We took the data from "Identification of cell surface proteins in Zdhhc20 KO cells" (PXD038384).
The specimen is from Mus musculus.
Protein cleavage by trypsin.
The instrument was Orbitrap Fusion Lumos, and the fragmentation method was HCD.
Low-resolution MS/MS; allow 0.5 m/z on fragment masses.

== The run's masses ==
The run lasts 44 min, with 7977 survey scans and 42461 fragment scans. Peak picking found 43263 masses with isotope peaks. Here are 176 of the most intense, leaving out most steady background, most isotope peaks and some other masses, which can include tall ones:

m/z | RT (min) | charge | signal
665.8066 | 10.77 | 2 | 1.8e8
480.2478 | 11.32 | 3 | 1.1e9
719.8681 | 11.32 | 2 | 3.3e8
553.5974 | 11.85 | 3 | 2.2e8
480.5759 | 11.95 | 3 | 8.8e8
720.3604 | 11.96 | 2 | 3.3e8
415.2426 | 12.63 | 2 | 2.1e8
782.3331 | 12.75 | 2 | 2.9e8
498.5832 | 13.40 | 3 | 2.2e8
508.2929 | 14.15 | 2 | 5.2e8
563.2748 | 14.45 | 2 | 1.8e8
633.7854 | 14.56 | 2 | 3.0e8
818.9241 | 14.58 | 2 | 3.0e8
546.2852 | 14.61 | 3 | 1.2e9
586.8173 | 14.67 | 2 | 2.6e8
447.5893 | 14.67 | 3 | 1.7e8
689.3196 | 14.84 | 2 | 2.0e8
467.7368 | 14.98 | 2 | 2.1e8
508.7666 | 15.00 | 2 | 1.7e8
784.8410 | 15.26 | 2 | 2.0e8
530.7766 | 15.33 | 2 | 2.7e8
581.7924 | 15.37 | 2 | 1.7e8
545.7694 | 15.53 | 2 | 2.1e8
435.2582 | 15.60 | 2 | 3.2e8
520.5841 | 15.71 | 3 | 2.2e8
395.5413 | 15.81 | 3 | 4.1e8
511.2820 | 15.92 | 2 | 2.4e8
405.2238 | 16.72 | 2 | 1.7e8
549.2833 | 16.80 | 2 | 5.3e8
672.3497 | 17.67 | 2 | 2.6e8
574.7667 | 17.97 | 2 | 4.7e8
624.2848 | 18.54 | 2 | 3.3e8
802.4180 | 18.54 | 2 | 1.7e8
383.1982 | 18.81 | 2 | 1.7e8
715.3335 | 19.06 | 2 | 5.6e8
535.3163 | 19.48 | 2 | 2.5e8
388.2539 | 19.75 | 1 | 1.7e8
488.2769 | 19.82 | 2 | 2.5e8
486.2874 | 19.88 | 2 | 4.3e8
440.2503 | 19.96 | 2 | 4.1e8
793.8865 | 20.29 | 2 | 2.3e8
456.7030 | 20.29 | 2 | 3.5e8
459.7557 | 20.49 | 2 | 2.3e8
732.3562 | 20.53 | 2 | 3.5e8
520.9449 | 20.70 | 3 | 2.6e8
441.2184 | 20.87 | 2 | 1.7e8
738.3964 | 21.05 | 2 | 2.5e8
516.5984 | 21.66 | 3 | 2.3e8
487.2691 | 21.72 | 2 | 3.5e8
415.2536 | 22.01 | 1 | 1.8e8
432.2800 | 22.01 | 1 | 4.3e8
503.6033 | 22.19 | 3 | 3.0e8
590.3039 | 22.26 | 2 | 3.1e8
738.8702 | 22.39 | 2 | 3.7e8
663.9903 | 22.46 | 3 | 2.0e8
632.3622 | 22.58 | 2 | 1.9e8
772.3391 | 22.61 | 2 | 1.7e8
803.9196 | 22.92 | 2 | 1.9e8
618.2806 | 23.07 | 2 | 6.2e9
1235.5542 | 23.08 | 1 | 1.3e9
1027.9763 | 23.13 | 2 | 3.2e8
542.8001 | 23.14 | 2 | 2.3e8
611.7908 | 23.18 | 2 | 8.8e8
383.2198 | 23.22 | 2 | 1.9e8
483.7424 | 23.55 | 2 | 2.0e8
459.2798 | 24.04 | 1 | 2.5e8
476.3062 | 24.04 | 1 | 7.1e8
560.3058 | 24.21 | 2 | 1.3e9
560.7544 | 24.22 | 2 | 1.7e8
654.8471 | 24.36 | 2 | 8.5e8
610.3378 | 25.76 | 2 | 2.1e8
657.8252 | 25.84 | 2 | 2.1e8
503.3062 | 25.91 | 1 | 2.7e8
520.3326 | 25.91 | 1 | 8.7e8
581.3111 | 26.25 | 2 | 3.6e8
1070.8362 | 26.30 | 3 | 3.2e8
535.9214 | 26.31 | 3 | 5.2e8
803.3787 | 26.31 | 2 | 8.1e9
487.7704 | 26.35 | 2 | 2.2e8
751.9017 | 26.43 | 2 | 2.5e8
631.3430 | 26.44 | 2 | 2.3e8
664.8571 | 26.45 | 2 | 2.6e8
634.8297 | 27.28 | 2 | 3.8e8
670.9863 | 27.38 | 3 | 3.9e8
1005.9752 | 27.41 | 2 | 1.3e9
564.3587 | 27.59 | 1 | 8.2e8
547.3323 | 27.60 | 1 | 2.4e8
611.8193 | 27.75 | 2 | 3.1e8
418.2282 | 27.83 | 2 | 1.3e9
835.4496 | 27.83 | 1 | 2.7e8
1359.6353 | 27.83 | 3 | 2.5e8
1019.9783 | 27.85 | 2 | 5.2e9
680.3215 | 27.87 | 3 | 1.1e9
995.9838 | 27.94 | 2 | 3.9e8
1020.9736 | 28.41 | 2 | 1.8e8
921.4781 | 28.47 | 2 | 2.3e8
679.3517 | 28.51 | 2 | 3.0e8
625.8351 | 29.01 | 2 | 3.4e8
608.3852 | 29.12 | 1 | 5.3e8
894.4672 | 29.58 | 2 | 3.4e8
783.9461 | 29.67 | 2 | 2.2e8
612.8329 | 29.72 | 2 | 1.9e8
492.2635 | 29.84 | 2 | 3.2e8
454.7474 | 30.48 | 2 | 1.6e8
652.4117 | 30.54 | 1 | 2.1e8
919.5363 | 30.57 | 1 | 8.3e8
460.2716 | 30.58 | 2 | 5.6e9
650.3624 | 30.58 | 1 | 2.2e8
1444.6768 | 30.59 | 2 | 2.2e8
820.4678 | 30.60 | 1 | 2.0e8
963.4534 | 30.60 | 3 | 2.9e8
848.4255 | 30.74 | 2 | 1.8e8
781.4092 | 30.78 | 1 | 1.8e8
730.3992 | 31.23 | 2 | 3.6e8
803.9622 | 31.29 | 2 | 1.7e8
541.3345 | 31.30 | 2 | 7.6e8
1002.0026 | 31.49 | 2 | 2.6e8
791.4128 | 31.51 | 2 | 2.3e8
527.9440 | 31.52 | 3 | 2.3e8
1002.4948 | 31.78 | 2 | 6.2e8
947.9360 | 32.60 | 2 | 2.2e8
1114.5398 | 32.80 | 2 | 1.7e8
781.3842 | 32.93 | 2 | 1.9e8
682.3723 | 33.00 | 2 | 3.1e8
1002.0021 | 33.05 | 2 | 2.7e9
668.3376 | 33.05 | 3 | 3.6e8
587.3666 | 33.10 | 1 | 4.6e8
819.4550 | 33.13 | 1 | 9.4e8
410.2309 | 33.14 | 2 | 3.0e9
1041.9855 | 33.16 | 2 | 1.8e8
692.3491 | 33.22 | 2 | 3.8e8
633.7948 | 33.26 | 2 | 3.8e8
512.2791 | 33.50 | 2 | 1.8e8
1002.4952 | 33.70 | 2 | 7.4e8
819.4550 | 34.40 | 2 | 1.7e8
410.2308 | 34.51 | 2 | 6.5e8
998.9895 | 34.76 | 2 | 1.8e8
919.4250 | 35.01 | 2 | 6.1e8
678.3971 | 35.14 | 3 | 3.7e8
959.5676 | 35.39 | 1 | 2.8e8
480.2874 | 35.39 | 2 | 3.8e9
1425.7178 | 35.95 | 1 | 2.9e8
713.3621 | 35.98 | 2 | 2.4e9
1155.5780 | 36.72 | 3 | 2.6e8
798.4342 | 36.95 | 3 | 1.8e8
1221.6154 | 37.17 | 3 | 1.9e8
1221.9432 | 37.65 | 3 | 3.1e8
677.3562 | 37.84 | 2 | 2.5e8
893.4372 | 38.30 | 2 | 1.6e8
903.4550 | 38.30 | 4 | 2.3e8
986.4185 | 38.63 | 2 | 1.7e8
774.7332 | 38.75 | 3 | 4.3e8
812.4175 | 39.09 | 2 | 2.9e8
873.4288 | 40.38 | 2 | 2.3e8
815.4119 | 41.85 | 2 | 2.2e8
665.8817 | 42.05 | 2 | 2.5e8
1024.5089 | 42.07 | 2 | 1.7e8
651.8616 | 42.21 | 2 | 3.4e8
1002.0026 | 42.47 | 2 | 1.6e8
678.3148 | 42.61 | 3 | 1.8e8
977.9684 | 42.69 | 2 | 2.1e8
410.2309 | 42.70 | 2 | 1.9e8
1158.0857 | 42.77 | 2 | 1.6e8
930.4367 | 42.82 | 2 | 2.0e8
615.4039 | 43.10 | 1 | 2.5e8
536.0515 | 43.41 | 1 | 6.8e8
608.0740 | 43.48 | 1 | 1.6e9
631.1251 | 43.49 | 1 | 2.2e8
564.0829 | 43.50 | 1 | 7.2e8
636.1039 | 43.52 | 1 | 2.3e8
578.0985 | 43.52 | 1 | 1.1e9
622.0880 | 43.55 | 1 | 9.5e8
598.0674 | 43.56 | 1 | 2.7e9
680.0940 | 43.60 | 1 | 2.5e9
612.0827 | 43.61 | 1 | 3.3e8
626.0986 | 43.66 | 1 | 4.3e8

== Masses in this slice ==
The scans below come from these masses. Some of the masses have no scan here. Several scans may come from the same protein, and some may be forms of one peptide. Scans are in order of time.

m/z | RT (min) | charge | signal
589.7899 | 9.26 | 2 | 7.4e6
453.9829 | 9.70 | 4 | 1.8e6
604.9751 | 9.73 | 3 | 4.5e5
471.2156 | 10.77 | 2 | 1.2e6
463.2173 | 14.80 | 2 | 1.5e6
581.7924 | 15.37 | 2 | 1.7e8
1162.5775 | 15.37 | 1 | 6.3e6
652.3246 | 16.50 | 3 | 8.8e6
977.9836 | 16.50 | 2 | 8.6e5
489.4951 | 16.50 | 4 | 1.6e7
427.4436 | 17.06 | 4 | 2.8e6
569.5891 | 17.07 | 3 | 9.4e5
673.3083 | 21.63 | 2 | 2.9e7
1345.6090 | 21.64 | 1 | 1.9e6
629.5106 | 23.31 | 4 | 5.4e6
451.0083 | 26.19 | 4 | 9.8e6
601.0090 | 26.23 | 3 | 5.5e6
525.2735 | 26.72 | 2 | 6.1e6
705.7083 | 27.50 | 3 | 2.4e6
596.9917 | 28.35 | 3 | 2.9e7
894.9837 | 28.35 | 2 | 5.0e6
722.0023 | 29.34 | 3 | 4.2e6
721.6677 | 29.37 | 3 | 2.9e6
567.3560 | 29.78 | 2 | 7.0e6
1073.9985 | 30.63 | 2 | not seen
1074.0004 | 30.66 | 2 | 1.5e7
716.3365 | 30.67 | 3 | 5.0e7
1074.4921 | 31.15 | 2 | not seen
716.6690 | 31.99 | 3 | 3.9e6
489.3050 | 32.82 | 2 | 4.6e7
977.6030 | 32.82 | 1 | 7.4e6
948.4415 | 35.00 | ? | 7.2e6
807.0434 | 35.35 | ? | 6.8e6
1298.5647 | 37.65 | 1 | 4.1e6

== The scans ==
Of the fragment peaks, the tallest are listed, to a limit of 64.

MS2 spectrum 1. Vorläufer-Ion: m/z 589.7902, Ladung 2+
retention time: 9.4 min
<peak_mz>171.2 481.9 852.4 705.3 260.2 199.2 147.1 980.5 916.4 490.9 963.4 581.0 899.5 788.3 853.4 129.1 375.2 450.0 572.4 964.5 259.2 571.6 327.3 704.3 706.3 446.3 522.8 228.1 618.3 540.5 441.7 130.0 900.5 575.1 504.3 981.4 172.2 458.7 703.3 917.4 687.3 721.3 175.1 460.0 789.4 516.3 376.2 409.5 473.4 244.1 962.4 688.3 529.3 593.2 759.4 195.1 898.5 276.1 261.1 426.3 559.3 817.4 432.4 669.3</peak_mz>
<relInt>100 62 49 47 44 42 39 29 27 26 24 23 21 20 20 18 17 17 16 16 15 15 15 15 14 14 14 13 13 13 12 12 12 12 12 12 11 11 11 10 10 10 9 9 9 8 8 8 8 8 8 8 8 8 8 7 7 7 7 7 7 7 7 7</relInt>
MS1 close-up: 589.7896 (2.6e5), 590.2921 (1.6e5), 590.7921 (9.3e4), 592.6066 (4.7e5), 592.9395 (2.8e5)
Ions assigned: 147.1 (y(1)) | 260.2 (y(2)) | 375.2 (y(3)) | 504.3 (y(4)) | 618.3 (y(5)) | 705.3 (y(6)) | 852.4 (y(7)) | 980.5 (y(8)) | 490.9 (y(8)²⁺) | 540.5 (y(9)²⁺) | 199.2 (b(2)) | 327.3 (b(3)) | 129.1 (y(1)-H2O) | 962.4 (y(8)-H2O) | 481.9 (y(8)-H2O²⁺) | 171.2 (a(2)) | 446.3 (a(4)) | 581.0 (prec-H2O²⁺) | 706.3 (y(6) 13C) | 853.4 (y(7) 13C) | 981.4 (y(8) 13C)
Interpretation: VVQM(ox)SNEDIK, probability 99%

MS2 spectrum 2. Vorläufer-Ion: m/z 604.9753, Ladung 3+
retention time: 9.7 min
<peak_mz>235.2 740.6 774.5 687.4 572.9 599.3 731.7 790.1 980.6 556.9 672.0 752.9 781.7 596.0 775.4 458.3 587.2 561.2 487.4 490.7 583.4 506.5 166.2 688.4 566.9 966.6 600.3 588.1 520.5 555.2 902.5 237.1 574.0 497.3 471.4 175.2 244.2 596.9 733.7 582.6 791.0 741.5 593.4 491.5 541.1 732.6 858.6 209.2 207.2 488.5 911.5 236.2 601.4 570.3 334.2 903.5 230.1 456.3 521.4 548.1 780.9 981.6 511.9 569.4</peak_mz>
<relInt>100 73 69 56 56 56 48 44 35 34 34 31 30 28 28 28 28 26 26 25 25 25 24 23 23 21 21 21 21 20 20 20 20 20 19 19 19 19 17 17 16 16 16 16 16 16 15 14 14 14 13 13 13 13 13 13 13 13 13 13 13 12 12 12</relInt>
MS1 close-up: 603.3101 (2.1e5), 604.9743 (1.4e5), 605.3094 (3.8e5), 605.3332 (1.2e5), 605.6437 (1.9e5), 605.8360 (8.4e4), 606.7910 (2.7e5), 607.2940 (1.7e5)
Ions assigned: 175.2 (y(1)) | 487.4 (y(4)) | 687.4 (y(6)) | 774.5 (y(7)) | 911.5 (y(8)) | 456.3 (y(8)²⁺) | 556.9 (y(10)²⁺) | 672.0 (y(12)²⁺) | 740.6 (y(13)²⁺) | 790.1 (y(14)²⁺) | 858.6 (y(15)²⁺) | 572.9 (y(15)³⁺) | 235.2 (b(2)) | 334.2 (b(3)) | 471.4 (b(4)) | 902.5 (b(8)) | 520.5 (b(9)²⁺) | 583.4 (y(5)-NH3) | 207.2 (a(2)) | 599.3 (prec-H2O³⁺) | 688.4 (y(6) 13C) | 775.4 (y(7) 13C) | 903.5 (b(8) 13C)
Interpretation: PHVHTESNHSSIAIQR, probability 99%

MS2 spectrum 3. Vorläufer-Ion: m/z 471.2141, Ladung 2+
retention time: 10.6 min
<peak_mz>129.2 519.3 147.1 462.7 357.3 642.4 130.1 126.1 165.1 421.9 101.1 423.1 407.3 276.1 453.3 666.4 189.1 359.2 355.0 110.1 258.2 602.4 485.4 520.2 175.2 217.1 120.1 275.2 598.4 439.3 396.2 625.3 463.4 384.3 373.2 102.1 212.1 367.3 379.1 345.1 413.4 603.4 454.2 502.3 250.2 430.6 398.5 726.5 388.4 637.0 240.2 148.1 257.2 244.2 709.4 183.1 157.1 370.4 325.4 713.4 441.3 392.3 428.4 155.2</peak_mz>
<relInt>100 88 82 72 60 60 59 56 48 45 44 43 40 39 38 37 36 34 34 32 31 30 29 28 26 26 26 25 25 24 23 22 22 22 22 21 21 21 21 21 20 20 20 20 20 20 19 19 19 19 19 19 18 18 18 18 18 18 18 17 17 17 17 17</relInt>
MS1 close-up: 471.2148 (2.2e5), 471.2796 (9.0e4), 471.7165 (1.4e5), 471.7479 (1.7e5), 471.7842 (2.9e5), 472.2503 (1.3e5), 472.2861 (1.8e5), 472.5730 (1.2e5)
Ions assigned: 147.1 (y(1)) | 275.2 (y(2)) | 519.3 (y(4)) | 666.4 (y(5)) | 276.1 (b(2)) | 129.2 (y(1)-H2O) | 258.2 (b(2)-H2O or y(2)-NH3) | 120.1 (Imm-F)
Interpretation: M(ox)QM(ox)PFQK, probability 99%

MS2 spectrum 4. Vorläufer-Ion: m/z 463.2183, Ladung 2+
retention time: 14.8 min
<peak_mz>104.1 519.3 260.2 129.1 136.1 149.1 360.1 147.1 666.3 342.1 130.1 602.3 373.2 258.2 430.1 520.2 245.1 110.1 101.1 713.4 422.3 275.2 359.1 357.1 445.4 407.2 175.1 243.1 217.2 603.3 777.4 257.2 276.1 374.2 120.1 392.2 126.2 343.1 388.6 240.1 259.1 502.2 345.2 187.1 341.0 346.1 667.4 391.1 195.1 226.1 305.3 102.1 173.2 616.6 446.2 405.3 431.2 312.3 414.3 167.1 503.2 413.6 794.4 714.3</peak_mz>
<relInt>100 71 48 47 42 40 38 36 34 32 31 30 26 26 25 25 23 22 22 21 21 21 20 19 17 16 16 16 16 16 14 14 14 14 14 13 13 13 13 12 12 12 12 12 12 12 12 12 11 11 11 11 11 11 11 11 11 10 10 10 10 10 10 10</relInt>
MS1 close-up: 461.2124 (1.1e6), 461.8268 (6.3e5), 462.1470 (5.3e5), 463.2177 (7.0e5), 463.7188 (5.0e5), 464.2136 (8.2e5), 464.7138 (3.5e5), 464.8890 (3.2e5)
Compared with scan 3, this peptide measures about 15.99 Da lighter. Shared peaks include scan 3's y(1), y(2), y(4) and y(5). Shifted by that mass: scan 3's b(2) to 260.2.
Ions assigned: 147.1 (y(1)) | 275.2 (y(2)) | 422.3 (y(3)) | 519.3 (y(4)) | 666.3 (y(5)) | 794.4 (y(6)) | 260.2 (b(2)) | 407.2 (b(3)) | 129.1 (y(1)-H2O) | 257.2 (y(2)-H2O) | 258.2 (y(2)-NH3) | 777.4 (y(6)-NH3) | 243.1 (b(2)-NH3) | 120.1 (Imm-F) | 520.2 (y(4) 13C) | 667.4 (y(5) 13C)
Interpretation: MQM(ox)PFQK, probability 99%

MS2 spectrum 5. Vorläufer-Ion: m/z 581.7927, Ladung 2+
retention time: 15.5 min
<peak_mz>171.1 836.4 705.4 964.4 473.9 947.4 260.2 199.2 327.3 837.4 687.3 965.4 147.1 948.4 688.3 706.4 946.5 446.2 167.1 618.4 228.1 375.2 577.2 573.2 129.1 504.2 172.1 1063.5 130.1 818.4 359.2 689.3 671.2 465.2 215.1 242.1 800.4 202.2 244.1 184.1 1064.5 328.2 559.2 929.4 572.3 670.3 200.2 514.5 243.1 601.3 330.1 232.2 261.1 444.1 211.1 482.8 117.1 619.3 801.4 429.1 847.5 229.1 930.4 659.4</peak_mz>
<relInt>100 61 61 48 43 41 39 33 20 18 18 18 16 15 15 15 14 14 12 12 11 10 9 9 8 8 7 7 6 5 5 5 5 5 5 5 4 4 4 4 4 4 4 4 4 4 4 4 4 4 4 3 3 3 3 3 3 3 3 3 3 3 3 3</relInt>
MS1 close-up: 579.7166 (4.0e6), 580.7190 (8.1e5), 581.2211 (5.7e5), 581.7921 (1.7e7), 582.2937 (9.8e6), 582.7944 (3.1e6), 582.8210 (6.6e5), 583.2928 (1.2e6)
Relative to scan 1, the neutral mass is about 16.00 Da lighter. Recurring here: scan 1's b(2), b(3), y(1), y(2), y(3), y(4), y(5) and y(6). Shifted by that mass, divided by the ion's charge: that scan's y(7) to 836.4, y(8) to 964.4, y(8)²⁺ to 482.8.
Ions assigned: 147.1 (y(1)) | 260.2 (y(2)) | 375.2 (y(3)) | 504.2 (y(4)) | 618.4 (y(5)) | 705.4 (y(6)) | 836.4 (y(7)) | 964.4 (y(8)) | 482.8 (y(8)²⁺) | 1063.5 (y(9)) | 199.2 (b(2)) | 327.3 (b(3)) | 659.4 (b(6)) | 129.1 (y(1)-H2O) | 242.1 (y(2)-H2O) | 601.3 (y(5)-NH3) | 687.3 (y(6)-H2O) | 818.4 (y(7)-H2O) | 946.5 (y(8)-H2O) | 947.4 (y(8)-NH3) | 473.9 (y(8)-H2O²⁺) | 171.1 (a(2)) | 619.3 (y(5) 13C) | 706.4 (y(6) 13C) | 837.4 (y(7) 13C) | 948.4 (y(8)-NH3 13C) | 965.4 (y(8) 13C) | 1064.5 (y(9) 13C)
Interpretation: VVQMSNEDIK, probability 99%

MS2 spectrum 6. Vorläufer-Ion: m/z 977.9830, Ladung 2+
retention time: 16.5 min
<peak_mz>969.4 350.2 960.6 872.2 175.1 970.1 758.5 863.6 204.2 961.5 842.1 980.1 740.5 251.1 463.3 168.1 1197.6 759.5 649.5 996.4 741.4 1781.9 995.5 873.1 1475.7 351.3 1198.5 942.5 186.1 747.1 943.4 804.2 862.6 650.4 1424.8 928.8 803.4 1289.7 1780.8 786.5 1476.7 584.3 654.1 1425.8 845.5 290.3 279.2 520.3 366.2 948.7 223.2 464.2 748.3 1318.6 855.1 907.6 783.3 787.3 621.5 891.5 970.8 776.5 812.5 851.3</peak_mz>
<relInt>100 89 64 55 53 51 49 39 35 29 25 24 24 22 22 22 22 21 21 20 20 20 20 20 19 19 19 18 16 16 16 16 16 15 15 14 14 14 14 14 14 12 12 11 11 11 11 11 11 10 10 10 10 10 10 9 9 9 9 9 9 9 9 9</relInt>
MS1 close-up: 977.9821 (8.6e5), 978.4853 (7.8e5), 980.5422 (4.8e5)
Ions assigned: 175.1 (y(1)) | 290.3 (y(2)) | 758.5 (y(6)) | 960.6 (y(8)) | 803.4 (y(15)²⁺) | 872.2 (y(16)²⁺) | 350.2 (b(3)) | 463.3 (b(4)) | 520.3 (b(5)) | 649.5 (b(6)) | 995.5 (b(10)) | 1197.6 (b(12)) | 1780.8 (b(17)) | 740.5 (y(6)-H2O) | 942.5 (y(8)-H2O) | 1289.7 (y(12)-NH3) | 862.6 (b(9)-H2O) | 969.4 (prec-H2O²⁺) | 351.3 (b(3) 13C) | 759.5 (y(6) 13C) | 961.5 (y(8) 13C) | 1198.5 (b(12) 13C)
Interpretation: VIHLGEGSSDSDQAIRDR, probability 99%

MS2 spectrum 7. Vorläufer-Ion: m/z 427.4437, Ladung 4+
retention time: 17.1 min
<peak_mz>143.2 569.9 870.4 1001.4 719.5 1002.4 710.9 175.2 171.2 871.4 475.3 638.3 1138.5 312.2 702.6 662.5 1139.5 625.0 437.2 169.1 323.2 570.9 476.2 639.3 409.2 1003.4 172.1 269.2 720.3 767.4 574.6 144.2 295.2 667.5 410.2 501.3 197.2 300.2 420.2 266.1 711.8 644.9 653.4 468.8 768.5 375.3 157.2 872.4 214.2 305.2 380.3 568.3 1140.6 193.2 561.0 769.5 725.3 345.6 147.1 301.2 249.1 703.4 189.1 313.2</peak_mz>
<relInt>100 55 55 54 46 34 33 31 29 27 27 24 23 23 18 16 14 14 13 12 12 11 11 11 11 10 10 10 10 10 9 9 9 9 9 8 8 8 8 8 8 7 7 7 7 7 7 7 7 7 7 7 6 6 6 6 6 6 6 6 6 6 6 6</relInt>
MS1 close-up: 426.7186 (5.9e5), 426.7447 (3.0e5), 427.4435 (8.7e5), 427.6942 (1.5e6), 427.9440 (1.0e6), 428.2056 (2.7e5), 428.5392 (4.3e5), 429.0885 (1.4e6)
Ions assigned: 175.2 (y(1)) | 312.2 (y(2)) | 475.3 (y(3)) | 638.3 (y(4)) | 767.4 (y(5)) | 870.4 (y(6)) | 1001.4 (y(7)) | 501.3 (y(7)²⁺) | 1138.5 (y(8)) | 569.9 (y(8)²⁺) | 662.5 (y(10)²⁺) | 719.5 (y(11)²⁺) | 171.2 (b(2)) | 295.2 (y(2)-NH3) | 653.4 (y(10)-H2O²⁺) | 143.2 (a(2)) | 476.2 (y(3) 13C) | 639.3 (y(4) 13C) | 871.4 (y(6) 13C) | 1002.4 (y(7) 13C) | 1139.5 (y(8) 13C)
Interpretation: VAVNGQHMCEYYHR, probability 99%

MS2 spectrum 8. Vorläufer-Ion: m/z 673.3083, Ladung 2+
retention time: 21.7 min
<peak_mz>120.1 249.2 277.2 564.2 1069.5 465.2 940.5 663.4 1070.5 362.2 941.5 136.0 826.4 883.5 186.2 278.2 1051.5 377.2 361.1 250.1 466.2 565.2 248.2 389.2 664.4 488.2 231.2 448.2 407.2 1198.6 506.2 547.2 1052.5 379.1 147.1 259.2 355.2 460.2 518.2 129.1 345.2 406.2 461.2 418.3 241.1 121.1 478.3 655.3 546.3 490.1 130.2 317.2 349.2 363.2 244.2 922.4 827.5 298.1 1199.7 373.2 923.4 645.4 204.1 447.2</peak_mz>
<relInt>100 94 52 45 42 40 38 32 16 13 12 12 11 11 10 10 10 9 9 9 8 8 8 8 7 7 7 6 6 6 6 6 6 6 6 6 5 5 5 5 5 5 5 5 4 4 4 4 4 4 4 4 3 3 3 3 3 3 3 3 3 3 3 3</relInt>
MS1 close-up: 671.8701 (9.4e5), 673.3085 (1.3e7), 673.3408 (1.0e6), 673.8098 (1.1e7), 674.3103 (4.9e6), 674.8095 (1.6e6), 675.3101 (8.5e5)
Ions assigned: 147.1 (y(1)) | 248.2 (y(2)) | 362.2 (y(3)) | 465.2 (y(4)) | 564.2 (y(5)) | 663.4 (y(6)) | 826.4 (y(7)) | 883.5 (y(8)) | 940.5 (y(9)) | 1069.5 (y(10)) | 1198.6 (y(11)) | 277.2 (b(2)) | 406.2 (b(3)) | 129.1 (y(1)-H2O) | 231.2 (y(2)-NH3) | 345.2 (y(3)-NH3) | 447.2 (y(4)-H2O) | 448.2 (y(4)-NH3) | 546.3 (y(5)-H2O) | 547.2 (y(5)-NH3) | 645.4 (y(6)-H2O) | 922.4 (y(9)-H2O) | 1051.5 (y(10)-H2O) | 259.2 (b(2)-H2O) | 389.2 (b(3)-NH3) | 249.2 (a(2)) | 655.3 (a(6)) | 136.0 (Imm-Y) | 363.2 (y(3) 13C) | 466.2 (y(4) 13C) | 565.2 (y(5) 13C) | 827.5 (y(7) 13C) | 941.5 (y(9) 13C) | 1070.5 (y(10) 13C) | 1199.7 (y(11) 13C)
Interpretation: FEEGGYVVCNTK, probability 99%

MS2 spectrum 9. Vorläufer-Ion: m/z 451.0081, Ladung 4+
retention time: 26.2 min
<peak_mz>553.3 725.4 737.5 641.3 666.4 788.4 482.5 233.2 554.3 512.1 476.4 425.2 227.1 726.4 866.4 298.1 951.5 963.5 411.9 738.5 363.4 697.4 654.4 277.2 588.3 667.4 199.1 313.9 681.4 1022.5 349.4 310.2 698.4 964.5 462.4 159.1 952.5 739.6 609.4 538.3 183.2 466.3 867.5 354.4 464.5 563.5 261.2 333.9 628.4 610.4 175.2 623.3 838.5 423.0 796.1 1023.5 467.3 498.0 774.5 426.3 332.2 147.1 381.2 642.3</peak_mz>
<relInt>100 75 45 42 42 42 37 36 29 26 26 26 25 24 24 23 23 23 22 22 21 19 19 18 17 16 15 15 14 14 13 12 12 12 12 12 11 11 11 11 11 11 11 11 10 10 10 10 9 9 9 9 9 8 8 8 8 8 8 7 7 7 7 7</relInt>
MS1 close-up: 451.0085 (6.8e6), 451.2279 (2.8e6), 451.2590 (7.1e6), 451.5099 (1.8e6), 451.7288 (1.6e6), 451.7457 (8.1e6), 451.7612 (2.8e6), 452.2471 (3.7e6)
Ions assigned: 147.1 (y(1)) | 466.3 (y(3)) | 553.3 (y(4)) | 277.2 (y(4)²⁺) | 737.5 (y(6)) | 866.4 (y(7)) | 963.5 (y(8)) | 482.5 (y(8)²⁺) | 796.1 (y(13)²⁺) | 838.5 (b(7)) | 183.2 (a(2)) | 333.9 (b(5)²⁺ or y(5)²⁺) | 666.4 (y(5) or b(5)) | 159.1 (Imm-W) | 554.3 (y(4) 13C) | 738.5 (y(6) 13C) | 867.5 (y(7) 13C) | 964.5 (y(8) 13C)
Interpretation: IPIRWTAPEAISYRK, probability 99%

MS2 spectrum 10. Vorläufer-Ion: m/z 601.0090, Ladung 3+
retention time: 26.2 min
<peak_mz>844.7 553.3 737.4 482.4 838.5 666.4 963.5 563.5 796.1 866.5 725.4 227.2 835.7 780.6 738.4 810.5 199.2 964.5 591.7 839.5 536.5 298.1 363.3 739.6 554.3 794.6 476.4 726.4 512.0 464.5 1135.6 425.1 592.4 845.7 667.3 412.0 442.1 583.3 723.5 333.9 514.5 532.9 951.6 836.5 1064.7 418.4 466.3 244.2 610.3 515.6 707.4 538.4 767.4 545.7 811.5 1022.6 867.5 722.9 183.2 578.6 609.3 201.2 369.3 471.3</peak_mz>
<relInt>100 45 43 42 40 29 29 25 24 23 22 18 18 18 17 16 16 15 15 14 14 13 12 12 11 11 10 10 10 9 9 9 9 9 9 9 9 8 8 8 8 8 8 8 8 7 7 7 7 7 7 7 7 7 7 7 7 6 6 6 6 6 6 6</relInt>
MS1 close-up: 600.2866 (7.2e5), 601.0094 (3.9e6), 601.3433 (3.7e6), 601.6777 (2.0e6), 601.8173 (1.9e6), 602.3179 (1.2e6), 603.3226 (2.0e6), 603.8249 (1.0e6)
The same neutral mass as scan 9, in a different charge state and at about the same time. The peaks in common include that scan's b(7), y(3), y(4), y(6), y(7), y(8), y(8)²⁺ and y(13)²⁺.
Ions assigned: 466.3 (y(3)) | 553.3 (y(4)) | 737.4 (y(6)) | 369.3 (y(6)²⁺) | 866.5 (y(7)) | 963.5 (y(8)) | 482.4 (y(8)²⁺) | 796.1 (y(13)²⁺) | 844.7 (y(14)²⁺) | 563.5 (y(14)³⁺) | 767.4 (b(6)) | 838.5 (b(7)) | 1064.7 (b(9)) | 532.9 (b(9)²⁺) | 183.2 (a(2)) | 333.9 (b(5)²⁺ or y(5)²⁺) | 666.4 (y(5) or b(5)) | 1135.6 (y(10) or b(10)) | 554.3 (y(4) 13C) | 738.4 (y(6) 13C) | 839.5 (b(7) 13C) | 867.5 (y(7) 13C) | 964.5 (y(8) 13C)
Interpretation: IPIRWTAPEAISYRK, probability 99%

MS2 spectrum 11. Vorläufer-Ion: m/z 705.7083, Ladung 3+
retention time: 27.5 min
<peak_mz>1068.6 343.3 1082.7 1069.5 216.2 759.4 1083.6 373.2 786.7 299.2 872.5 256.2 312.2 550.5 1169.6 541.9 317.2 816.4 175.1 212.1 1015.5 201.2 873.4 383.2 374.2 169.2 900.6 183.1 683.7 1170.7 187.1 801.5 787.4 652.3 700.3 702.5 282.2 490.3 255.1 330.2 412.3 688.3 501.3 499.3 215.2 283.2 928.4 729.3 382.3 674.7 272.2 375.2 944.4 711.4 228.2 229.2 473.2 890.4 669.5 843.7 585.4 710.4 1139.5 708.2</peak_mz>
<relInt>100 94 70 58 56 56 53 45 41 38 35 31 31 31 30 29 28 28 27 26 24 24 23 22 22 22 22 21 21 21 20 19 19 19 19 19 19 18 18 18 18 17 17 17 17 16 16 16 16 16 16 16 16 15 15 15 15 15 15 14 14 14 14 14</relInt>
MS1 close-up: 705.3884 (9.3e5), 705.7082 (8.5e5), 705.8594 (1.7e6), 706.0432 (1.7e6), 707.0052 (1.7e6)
Ions assigned: 373.2 (y(3)) | 187.1 (y(3)²⁺) | 501.3 (y(4)) | 801.5 (y(7)) | 872.5 (y(8)) | 1082.7 (y(10)) | 541.9 (y(10)²⁺) | 1169.6 (y(11)) | 585.4 (y(11)²⁺) | 702.5 (y(13)²⁺) | 786.7 (y(15)²⁺) | 843.7 (y(16)²⁺) | 216.2 (b(2)) | 317.2 (b(3)) | 299.2 (b(3)-H2O) | 412.3 (b(4)-H2O) | 928.4 (b(9)-H2O) | 1015.5 (b(10)-H2O) | 873.4 (y(8) 13C) | 1083.6 (y(10) 13C) | 1170.7 (y(11) 13C)
Interpretation: SQTLNPASFSPLATQAKPEK, probability 99%

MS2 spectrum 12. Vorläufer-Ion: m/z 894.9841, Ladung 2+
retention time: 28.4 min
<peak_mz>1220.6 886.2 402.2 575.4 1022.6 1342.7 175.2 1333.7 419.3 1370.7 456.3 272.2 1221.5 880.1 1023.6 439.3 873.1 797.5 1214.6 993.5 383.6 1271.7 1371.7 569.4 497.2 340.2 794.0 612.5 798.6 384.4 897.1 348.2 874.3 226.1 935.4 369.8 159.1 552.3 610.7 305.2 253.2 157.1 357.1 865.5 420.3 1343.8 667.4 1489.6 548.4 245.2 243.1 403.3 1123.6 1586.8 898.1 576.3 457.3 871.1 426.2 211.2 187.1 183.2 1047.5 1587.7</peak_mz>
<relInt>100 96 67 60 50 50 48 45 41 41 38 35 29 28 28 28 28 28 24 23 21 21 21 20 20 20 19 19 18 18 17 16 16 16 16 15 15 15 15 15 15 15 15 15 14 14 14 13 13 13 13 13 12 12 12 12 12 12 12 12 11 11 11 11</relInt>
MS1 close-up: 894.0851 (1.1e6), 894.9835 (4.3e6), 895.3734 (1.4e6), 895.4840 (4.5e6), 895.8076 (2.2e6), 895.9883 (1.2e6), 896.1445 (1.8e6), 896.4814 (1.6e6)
Ions assigned: 175.2 (y(1)) | 419.3 (y(3)) | 575.4 (y(5)) | 935.4 (y(9)) | 1123.6 (y(11)) | 1220.6 (y(12)) | 1333.7 (y(13)) | 667.4 (y(13)²⁺) | 1489.6 (y(14)) | 187.1 (b(2)) | 456.3 (b(4)) | 569.4 (b(5)) | 1214.6 (b(12)) | 1271.7 (b(13)) | 1370.7 (b(14)) | 157.1 (y(1)-H2O) | 305.2 (y(2)-NH3) | 402.2 (y(3)-NH3) | 439.3 (b(4)-NH3) | 552.3 (b(5)-NH3) | 159.1 (a(2)) | 272.2 (a(3)) | 1342.7 (a(14)) | 886.2 (prec-H2O²⁺) | 403.3 (y(3)-NH3 13C) | 420.3 (y(3) 13C) | 457.3 (b(4) 13C) | 576.3 (y(5) 13C) | 1221.5 (y(12) 13C) | 1371.7 (b(14) 13C)
Interpretation: VSIRLPSTSGSEGVPFR, probability 99%

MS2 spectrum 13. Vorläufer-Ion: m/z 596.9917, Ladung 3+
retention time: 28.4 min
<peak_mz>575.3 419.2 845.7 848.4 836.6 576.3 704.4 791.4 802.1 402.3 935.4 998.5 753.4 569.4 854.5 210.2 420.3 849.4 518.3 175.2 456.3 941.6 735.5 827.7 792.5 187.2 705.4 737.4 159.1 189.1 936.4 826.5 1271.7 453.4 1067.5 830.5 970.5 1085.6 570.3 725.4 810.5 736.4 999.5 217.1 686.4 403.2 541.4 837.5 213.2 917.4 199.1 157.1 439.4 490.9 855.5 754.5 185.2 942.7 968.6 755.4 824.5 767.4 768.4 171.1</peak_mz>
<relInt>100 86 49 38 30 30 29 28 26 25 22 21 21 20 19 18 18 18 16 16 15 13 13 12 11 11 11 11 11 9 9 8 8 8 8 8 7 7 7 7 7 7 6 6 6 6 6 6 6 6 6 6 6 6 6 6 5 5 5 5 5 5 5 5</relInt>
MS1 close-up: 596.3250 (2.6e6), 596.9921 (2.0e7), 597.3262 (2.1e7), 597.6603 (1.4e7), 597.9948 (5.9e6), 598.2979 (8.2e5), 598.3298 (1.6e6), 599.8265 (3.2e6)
The same neutral mass as scan 12, at another charge and at about the same time. Shared peaks include scan 12's b(2), b(4), b(5), b(13), y(1), y(3), y(5) and y(9).
Ions assigned: 175.2 (y(1)) | 419.2 (y(3)) | 210.2 (y(3)²⁺) | 518.3 (y(4)) | 575.3 (y(5)) | 704.4 (y(6)) | 791.4 (y(7)) | 848.4 (y(8)) | 935.4 (y(9)) | 802.1 (y(15)²⁺) | 845.7 (y(16)²⁺) | 187.2 (b(2)) | 456.3 (b(4)) | 569.4 (b(5)) | 753.4 (b(7)) | 854.5 (b(8)) | 941.6 (b(9)) | 998.5 (b(10)) | 1085.6 (b(11)) | 1271.7 (b(13)) | 157.1 (y(1)-H2O) | 402.3 (y(3)-NH3) | 830.5 (y(8)-H2O) | 917.4 (y(9)-H2O) | 836.6 (y(16)-H2O²⁺) | 735.5 (b(7)-H2O) | 1067.5 (b(11)-H2O) | 159.1 (a(2)) | 541.4 (a(5)) | 403.2 (y(3)-NH3 13C) | 420.3 (y(3) 13C) | 570.3 (b(5) 13C) | 576.3 (y(5) 13C) | 705.4 (y(6) 13C) | 754.5 (b(7) 13C) | 792.5 (y(7) 13C) | 849.4 (y(8) 13C) | 855.5 (b(8) 13C) | 936.4 (y(9) 13C) | 942.7 (b(9) 13C) | 999.5 (b(10) 13C)
Interpretation: VSIRLPSTSGSEGVPFR, probability 99%

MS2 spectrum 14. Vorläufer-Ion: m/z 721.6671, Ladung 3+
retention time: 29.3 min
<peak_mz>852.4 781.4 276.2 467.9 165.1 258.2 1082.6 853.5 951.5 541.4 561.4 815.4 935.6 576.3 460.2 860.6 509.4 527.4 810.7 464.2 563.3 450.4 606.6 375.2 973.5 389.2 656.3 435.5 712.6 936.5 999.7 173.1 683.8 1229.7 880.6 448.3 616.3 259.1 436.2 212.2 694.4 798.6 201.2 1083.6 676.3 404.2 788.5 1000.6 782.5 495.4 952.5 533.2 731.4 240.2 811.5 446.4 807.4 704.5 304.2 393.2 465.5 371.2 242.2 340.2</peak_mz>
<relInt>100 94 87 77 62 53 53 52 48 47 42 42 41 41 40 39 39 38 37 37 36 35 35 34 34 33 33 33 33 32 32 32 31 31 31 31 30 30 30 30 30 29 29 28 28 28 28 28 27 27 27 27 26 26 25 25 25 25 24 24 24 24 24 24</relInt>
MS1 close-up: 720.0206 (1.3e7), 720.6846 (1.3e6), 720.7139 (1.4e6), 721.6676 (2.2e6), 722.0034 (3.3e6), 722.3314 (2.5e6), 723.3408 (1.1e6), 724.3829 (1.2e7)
Ions assigned: 276.2 (y(2)) | 389.2 (y(3)) | 460.2 (y(4)) | 561.4 (y(5)) | 781.4 (y(7)) | 852.4 (y(8)) | 951.5 (y(9)) | 1082.6 (y(10)) | 1229.7 (y(11)) | 683.8 (y(12)²⁺) | 880.6 (y(15)²⁺) | 404.2 (b(3)) | 467.9 (b(7)²⁺) | 541.4 (b(8)²⁺) | 656.3 (b(10)²⁺) | 371.2 (y(3)-H2O) | 782.5 (y(7) 13C) | 853.5 (y(8) 13C) | 952.5 (y(9) 13C) | 1083.6 (y(10) 13C)
Interpretation: M(ox)QQYTEHFMVAGYTAIEK, probability 99%

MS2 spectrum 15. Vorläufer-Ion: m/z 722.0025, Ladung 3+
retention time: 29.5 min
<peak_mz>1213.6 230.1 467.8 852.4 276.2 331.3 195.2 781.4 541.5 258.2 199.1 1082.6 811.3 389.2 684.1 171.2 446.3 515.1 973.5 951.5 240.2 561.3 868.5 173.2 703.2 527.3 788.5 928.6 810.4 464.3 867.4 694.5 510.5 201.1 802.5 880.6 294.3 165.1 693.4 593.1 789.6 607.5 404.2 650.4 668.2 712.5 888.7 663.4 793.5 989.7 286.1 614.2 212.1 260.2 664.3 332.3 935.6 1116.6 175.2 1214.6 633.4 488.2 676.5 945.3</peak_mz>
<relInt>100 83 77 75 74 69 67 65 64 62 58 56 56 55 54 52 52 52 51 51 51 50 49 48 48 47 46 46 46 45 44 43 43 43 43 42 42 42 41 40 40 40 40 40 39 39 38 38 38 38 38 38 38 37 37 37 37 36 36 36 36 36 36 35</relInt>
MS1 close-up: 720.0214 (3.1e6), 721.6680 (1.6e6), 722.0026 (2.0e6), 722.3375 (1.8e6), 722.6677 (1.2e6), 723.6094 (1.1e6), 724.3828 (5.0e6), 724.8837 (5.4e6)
Ions assigned: 276.2 (y(2)) | 389.2 (y(3)) | 561.3 (y(5)) | 781.4 (y(7)) | 852.4 (y(8)) | 951.5 (y(9)) | 1082.6 (y(10)) | 684.1 (y(12)²⁺) | 880.6 (y(15)²⁺) | 404.2 (b(3))
Interpretation: M(ox)QQYTEHFMVAGYTAIEK isolated at M+1, probability 95%

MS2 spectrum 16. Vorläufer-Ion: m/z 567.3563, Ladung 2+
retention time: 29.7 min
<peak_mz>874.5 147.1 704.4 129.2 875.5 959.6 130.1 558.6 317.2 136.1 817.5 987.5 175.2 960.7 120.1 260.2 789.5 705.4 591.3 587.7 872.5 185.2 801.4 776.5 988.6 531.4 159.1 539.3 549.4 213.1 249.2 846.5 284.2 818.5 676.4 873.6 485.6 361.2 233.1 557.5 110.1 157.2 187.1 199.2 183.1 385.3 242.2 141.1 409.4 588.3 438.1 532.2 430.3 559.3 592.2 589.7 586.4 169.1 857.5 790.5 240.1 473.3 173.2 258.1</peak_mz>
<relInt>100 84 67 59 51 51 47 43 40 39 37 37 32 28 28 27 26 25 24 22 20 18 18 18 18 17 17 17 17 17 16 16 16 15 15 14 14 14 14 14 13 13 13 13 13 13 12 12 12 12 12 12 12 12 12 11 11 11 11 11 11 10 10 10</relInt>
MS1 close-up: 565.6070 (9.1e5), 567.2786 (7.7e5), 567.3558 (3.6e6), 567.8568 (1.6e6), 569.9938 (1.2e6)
Ions assigned: 147.1 (y(1)) | 260.2 (y(2)) | 317.2 (y(3)) | 430.3 (y(4)) | 591.3 (b(5)) | 704.4 (b(6)) | 817.5 (b(7)) | 874.5 (b(8)) | 987.5 (b(9)) | 776.5 (y(7)-NH3) | 857.5 (b(8)-NH3) | 129.2 (a(1)) | 676.4 (a(6)) | 789.5 (a(7)) | 242.2 (a(2) or y(2)-H2O) | 846.5 (y(8)-H2O or a(8)) | 558.6 (prec-H2O²⁺) | 136.1 (Imm-Y) | 592.2 (b(5) 13C) | 705.4 (b(6) 13C) | 818.5 (b(7) 13C) | 875.5 (b(8) 13C) | 988.6 (b(9) 13C)
Interpretation: RIAYSLLGLK, probability 99%

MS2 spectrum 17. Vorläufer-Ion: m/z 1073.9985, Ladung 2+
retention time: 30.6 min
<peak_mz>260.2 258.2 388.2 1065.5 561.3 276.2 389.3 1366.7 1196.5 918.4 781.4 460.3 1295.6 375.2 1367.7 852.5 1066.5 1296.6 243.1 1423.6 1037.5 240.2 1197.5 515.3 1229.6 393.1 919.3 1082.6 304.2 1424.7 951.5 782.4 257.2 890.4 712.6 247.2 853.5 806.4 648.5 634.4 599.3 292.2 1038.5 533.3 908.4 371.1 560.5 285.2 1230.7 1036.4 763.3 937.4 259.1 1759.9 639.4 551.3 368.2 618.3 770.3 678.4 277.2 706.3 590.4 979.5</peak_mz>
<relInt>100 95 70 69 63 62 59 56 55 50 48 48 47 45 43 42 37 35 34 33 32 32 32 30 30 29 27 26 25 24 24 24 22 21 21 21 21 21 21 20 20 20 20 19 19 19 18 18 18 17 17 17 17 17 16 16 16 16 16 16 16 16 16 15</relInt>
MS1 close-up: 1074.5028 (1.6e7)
Against scan 14, the neutral mass is about 16.00 Da lighter. The peaks in common include scan 14's y(3), y(4), y(5), y(7), y(8), y(9), y(10) and y(11). Moved by the same mass, divided by the ion's charge: that scan's b(3) to 388.2, b(10)²⁺ to 648.5.
Ions assigned: 276.2 (y(2)) | 389.3 (y(3)) | 460.3 (y(4)) | 561.3 (y(5)) | 781.4 (y(7)) | 852.5 (y(8)) | 951.5 (y(9)) | 1082.6 (y(10)) | 1229.6 (y(11)) | 1366.7 (y(12)) | 1759.9 (y(15)) | 260.2 (b(2)) | 388.2 (b(3)) | 551.3 (b(4)) | 918.4 (b(7)) | 1196.5 (b(9)) | 1295.6 (b(10)) | 648.5 (b(10)²⁺) | 1423.6 (b(12)) | 712.6 (b(12)²⁺) | 258.2 (y(2)-H2O) | 706.3 (y(6)-H2O) | 243.1 (b(2)-NH3) | 371.1 (b(3)-NH3) | 533.3 (b(4)-H2O) | 634.4 (b(5)-H2O) | 763.3 (b(6)-H2O) | 890.4 (a(7)) | 1037.5 (a(8)) | 782.4 (y(7) 13C) | 853.5 (y(8) 13C) | 919.3 (b(7) 13C) | 1197.5 (b(9) 13C) | 1230.7 (y(11) 13C) | 1296.6 (b(10) 13C) | 1367.7 (y(12) 13C) | 1424.7 (b(12) 13C)
Interpretation: MQQYTEHFMVAGYTAIEK, probability 99%

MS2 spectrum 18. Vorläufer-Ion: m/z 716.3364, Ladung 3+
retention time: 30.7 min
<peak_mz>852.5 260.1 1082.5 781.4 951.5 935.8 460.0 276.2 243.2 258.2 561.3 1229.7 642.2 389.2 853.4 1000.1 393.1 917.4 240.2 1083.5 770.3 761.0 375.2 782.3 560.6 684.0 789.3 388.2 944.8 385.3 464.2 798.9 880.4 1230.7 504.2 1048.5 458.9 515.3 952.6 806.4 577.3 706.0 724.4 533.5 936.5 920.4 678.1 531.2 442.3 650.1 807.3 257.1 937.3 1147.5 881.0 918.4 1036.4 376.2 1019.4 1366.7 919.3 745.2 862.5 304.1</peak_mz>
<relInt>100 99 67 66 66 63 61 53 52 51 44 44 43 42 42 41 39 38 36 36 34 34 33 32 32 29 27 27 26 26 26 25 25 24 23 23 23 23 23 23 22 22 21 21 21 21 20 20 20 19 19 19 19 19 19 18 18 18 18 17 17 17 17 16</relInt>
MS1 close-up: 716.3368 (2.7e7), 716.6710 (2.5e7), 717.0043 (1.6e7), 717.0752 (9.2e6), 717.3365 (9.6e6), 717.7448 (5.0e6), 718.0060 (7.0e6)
Same neutral mass as scan 17, in a different charge state and at about the same time. Shared peaks include scan 17's y(2), y(3), y(5), y(7), y(8), y(9), y(10) and y(11).
Ions assigned: 276.2 (y(2)) | 389.2 (y(3)) | 561.3 (y(5)) | 724.4 (y(6)) | 781.4 (y(7)) | 852.5 (y(8)) | 951.5 (y(9)) | 1082.5 (y(10)) | 1229.7 (y(11)) | 798.9 (y(14)²⁺) | 944.8 (y(16)²⁺) | 260.1 (b(2)) | 388.2 (b(3)) | 460.0 (b(7)²⁺) | 936.5 (b(16)²⁺) | 442.3 (y(4)-H2O) | 1048.5 (b(8)-NH3) | 684.0 (y(12)²⁺ or b(11)²⁺) | 880.4 (y(15)²⁺ or b(15)²⁺) | 1366.7 (y(12) or b(11)) | 782.3 (y(7) 13C) | 853.4 (y(8) 13C) | 952.6 (y(9) 13C) | 1083.5 (y(10) 13C) | 1230.7 (y(11) 13C)
Interpretation: MQQYTEHFMVAGYTAIEK, probability 99%

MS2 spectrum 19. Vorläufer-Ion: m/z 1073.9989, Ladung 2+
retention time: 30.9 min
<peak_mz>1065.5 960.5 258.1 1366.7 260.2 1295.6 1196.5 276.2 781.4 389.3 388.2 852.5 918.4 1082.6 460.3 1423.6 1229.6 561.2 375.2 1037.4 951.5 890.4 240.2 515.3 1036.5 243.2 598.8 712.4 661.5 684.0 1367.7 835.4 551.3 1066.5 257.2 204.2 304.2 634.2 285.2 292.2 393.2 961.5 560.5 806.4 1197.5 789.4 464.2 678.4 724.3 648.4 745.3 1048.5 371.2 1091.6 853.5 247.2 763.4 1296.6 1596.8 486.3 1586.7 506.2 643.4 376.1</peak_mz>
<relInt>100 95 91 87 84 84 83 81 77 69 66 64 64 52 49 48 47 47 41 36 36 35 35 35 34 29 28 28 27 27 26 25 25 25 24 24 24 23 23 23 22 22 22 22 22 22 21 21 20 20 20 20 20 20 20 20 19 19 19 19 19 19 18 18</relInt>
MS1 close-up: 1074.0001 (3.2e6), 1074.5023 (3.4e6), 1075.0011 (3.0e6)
The same precursor as scan 17 and at about the same time. Recurring here: scan 17's y(4), y(5), y(7), y(8), y(9), y(10), y(11) and y(12).
Ions assigned: 276.2 (y(2)) | 389.3 (y(3)) | 460.3 (y(4)) | 561.2 (y(5)) | 724.3 (y(6)) | 781.4 (y(7)) | 852.5 (y(8)) | 951.5 (y(9)) | 1082.6 (y(10)) | 1229.6 (y(11)) | 1366.7 (y(12)) | 1596.8 (y(14)) | 260.2 (b(2)) | 388.2 (b(3)) | 551.3 (b(4)) | 918.4 (b(7)) | 1196.5 (b(9)) | 598.8 (b(9)²⁺) | 1295.6 (b(10)) | 648.4 (b(10)²⁺) | 1423.6 (b(12)) | 712.4 (b(12)²⁺) | 1586.7 (b(13)) | 258.1 (y(2)-H2O) | 835.4 (y(8)-NH3) | 243.2 (b(2)-NH3) | 371.2 (b(3)-NH3) | 634.2 (b(5)-H2O) | 1048.5 (b(8)-NH3) | 890.4 (a(7)) | 1037.4 (a(8)) | 684.0 (y(12)²⁺ or b(11)²⁺) | 763.4 (y(7)-H2O or b(6)-H2O) | 853.5 (y(8) 13C) | 1197.5 (b(9) 13C) | 1296.6 (b(10) 13C) | 1367.7 (y(12) 13C)
Interpretation: MQQYTEHFMVAGYTAIEK, probability 99%

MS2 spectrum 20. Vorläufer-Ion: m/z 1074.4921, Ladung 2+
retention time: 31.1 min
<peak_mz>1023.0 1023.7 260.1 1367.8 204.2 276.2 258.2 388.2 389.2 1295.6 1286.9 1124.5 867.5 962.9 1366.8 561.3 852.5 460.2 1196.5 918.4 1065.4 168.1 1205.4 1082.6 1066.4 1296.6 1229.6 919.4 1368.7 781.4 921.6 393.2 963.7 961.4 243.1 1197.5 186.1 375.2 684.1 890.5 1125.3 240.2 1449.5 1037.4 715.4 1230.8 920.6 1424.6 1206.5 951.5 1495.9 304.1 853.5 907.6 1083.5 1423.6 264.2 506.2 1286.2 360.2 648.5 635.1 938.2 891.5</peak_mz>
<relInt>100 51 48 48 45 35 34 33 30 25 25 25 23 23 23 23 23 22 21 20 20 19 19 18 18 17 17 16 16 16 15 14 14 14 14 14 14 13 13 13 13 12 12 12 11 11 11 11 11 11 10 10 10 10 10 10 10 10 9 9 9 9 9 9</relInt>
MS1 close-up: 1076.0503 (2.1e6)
Ions assigned: 276.2 (y(2)) | 460.2 (y(4)) | 561.3 (y(5)) | 781.4 (y(7)) | 852.5 (y(8)) | 951.5 (y(9)) | 1082.6 (y(10)) | 1229.6 (y(11)) | 1366.8 (y(12)) | 1495.9 (y(13)) | 260.1 (b(2)) | 919.4 (b(7)) | 1424.6 (b(12)) | 258.2 (y(2)-H2O) | 243.1 (b(2)-NH3) | 1065.4 (prec-H2O²⁺) | 853.5 (y(8) 13C) | 1083.5 (y(10) 13C) | 1230.8 (y(11) 13C)
Interpretation: MQQ(deam)YTEHFMVAGYTAIEK, probability 40% or MQQYTEHFMVAGYTAIEK isolated at M+1, probability 25% or other, probability 35%

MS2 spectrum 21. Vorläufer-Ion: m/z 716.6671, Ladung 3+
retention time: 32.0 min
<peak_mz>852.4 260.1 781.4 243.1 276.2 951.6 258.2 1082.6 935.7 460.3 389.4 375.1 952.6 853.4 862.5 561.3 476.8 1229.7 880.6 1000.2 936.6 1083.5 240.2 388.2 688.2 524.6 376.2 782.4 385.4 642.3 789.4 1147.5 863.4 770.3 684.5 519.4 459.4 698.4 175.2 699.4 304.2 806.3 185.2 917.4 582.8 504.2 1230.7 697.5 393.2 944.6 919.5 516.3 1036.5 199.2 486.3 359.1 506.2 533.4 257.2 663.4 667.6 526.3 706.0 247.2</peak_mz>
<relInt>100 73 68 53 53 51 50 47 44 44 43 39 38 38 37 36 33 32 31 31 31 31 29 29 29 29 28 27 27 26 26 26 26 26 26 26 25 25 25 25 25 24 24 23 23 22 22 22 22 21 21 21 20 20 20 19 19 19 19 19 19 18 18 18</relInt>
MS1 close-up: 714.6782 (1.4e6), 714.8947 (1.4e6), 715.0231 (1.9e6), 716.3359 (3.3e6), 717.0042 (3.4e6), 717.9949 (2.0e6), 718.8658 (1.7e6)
Ions assigned: 276.2 (y(2)) | 389.4 (y(3)) | 460.3 (y(4)) | 561.3 (y(5)) | 781.4 (y(7)) | 852.4 (y(8)) | 951.6 (y(9)) | 1082.6 (y(10)) | 1229.7 (y(11)) | 880.6 (y(15)²⁺) | 944.6 (y(16)²⁺) | 260.1 (b(2)) | 388.2 (b(3)) | 243.1 (b(2)-NH3) | 782.4 (y(7) 13C) | 853.4 (y(8) 13C) | 952.6 (y(9) 13C) | 1083.5 (y(10) 13C) | 1230.7 (y(11) 13C)
Interpretation: MQQYTEHFMVAGYTAIEK isolated at M+1, probability 80% or other, probability 20%

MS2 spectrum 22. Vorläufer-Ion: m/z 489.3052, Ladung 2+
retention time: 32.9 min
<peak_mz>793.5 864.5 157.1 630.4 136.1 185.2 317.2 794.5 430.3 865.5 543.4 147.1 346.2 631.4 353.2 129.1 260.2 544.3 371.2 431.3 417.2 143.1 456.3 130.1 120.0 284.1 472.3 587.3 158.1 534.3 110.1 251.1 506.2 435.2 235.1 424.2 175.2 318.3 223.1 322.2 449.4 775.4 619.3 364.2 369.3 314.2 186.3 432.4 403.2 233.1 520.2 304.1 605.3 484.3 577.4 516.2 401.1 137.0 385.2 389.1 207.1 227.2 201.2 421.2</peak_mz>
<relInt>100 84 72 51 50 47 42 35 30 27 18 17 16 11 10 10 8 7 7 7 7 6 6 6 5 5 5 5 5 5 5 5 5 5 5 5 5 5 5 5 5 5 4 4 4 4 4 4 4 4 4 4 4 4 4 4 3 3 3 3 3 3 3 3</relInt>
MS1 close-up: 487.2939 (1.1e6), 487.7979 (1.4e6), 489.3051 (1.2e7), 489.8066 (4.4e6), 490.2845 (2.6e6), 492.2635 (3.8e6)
Against scan 16, this peptide measures about 156.10 Da lighter. Shared peaks include that scan's y(1), y(2), y(3) and y(4). Shifted by that mass: scan 16's b(5) to 435.2 (b(4) here).
Ions assigned: 147.1 (y(1)) | 260.2 (y(2)) | 317.2 (y(3)) | 430.3 (y(4)) | 543.4 (y(5)) | 630.4 (y(6)) | 793.5 (y(7)) | 864.5 (y(8)) | 185.2 (b(2)) | 435.2 (b(4)) | 129.1 (y(1)-H2O) | 775.4 (y(7)-H2O) | 417.2 (b(4)-H2O) | 157.1 (a(2)) | 136.1 (Imm-Y) | 431.3 (y(4) 13C) | 544.3 (y(5) 13C) | 631.4 (y(6) 13C) | 794.5 (y(7) 13C) | 865.5 (y(8) 13C)
Interpretation: IAYSLLGLK, probability 99%

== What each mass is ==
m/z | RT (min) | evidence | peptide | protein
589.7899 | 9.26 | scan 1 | VVQM(ox)SNEDIK | Epha2
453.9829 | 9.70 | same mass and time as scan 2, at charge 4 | PHVHTESNHSSIAIQR | Afdn
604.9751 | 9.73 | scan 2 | PHVHTESNHSSIAIQR | Afdn
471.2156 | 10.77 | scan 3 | M(ox)QM(ox)PFQK | Lgals9
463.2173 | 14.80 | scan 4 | MQM(ox)PFQK | Lgals9
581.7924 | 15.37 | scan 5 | VVQMSNEDIK | Epha2
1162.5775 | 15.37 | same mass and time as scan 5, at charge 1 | VVQMSNEDIK | Epha2
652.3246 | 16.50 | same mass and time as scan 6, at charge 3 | VIHLGEGSSDSDQAIRDR | Fam234a
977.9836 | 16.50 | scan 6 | VIHLGEGSSDSDQAIRDR | Fam234a
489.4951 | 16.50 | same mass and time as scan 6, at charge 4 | VIHLGEGSSDSDQAIRDR | Fam234a
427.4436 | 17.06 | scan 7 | VAVNGQHMCEYYHR | Lgals9
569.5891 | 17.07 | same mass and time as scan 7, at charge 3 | VAVNGQHMCEYYHR | Lgals9
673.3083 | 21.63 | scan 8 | FEEGGYVVCNTK | Lgals9
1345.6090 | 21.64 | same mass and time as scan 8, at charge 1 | FEEGGYVVCNTK | Lgals9
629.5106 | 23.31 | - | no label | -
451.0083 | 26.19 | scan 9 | IPIRWTAPEAISYRK | Epha2
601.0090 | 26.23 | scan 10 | IPIRWTAPEAISYRK | Epha2
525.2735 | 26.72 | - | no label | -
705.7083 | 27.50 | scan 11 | SQTLNPASFSPLATQAKPEK | Afdn
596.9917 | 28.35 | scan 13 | VSIRLPSTSGSEGVPFR | Epha2
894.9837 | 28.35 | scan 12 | VSIRLPSTSGSEGVPFR | Epha2
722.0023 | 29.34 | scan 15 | M(ox)QQYTEHFMVAGYTAIEK isolated at M+1 | Epha2
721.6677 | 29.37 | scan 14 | M(ox)QQYTEHFMVAGYTAIEK | Epha2
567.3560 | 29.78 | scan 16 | RIAYSLLGLK | Epha2
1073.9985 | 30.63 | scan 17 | MQQYTEHFMVAGYTAIEK | Epha2
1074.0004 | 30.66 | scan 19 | MQQYTEHFMVAGYTAIEK | Epha2
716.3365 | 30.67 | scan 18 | MQQYTEHFMVAGYTAIEK | Epha2
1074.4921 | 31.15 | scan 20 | MQQ(deam)YTEHFMVAGYTAIEK (only a guess) | Epha2, if the peptide is right
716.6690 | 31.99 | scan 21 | MQQYTEHFMVAGYTAIEK isolated at M+1 (uncertain) | Epha2, if the peptide is right
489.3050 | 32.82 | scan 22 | IAYSLLGLK | Epha2
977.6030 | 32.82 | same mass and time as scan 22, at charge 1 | IAYSLLGLK | Epha2
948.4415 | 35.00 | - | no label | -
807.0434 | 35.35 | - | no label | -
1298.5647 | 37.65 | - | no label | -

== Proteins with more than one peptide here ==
- Scans 1, 5, 9, 10, 12, 13, 14, 15, 16, 17, 18, 19 and 22: 6 peptides of Ephrin type-A receptor 2 (Epha2, Q03145). These scans cover residues 780-794, 892-908, 919-946 and 958-967 of its 977 residues. Scans 20 and 21 may belong here too.
- Scans 2 and 11: 2 peptides of Afadin (Afdn, Q9QZQ1). These scans cover residues 1256-1271 and 1445-1464 of its 1820 residues.
- Scans 3, 4, 7 and 8: 3 peptides of Galectin-9 (Lgals9, O08573). These scans cover residues 65-76, 88-94 and 317-330 of its 353 residues.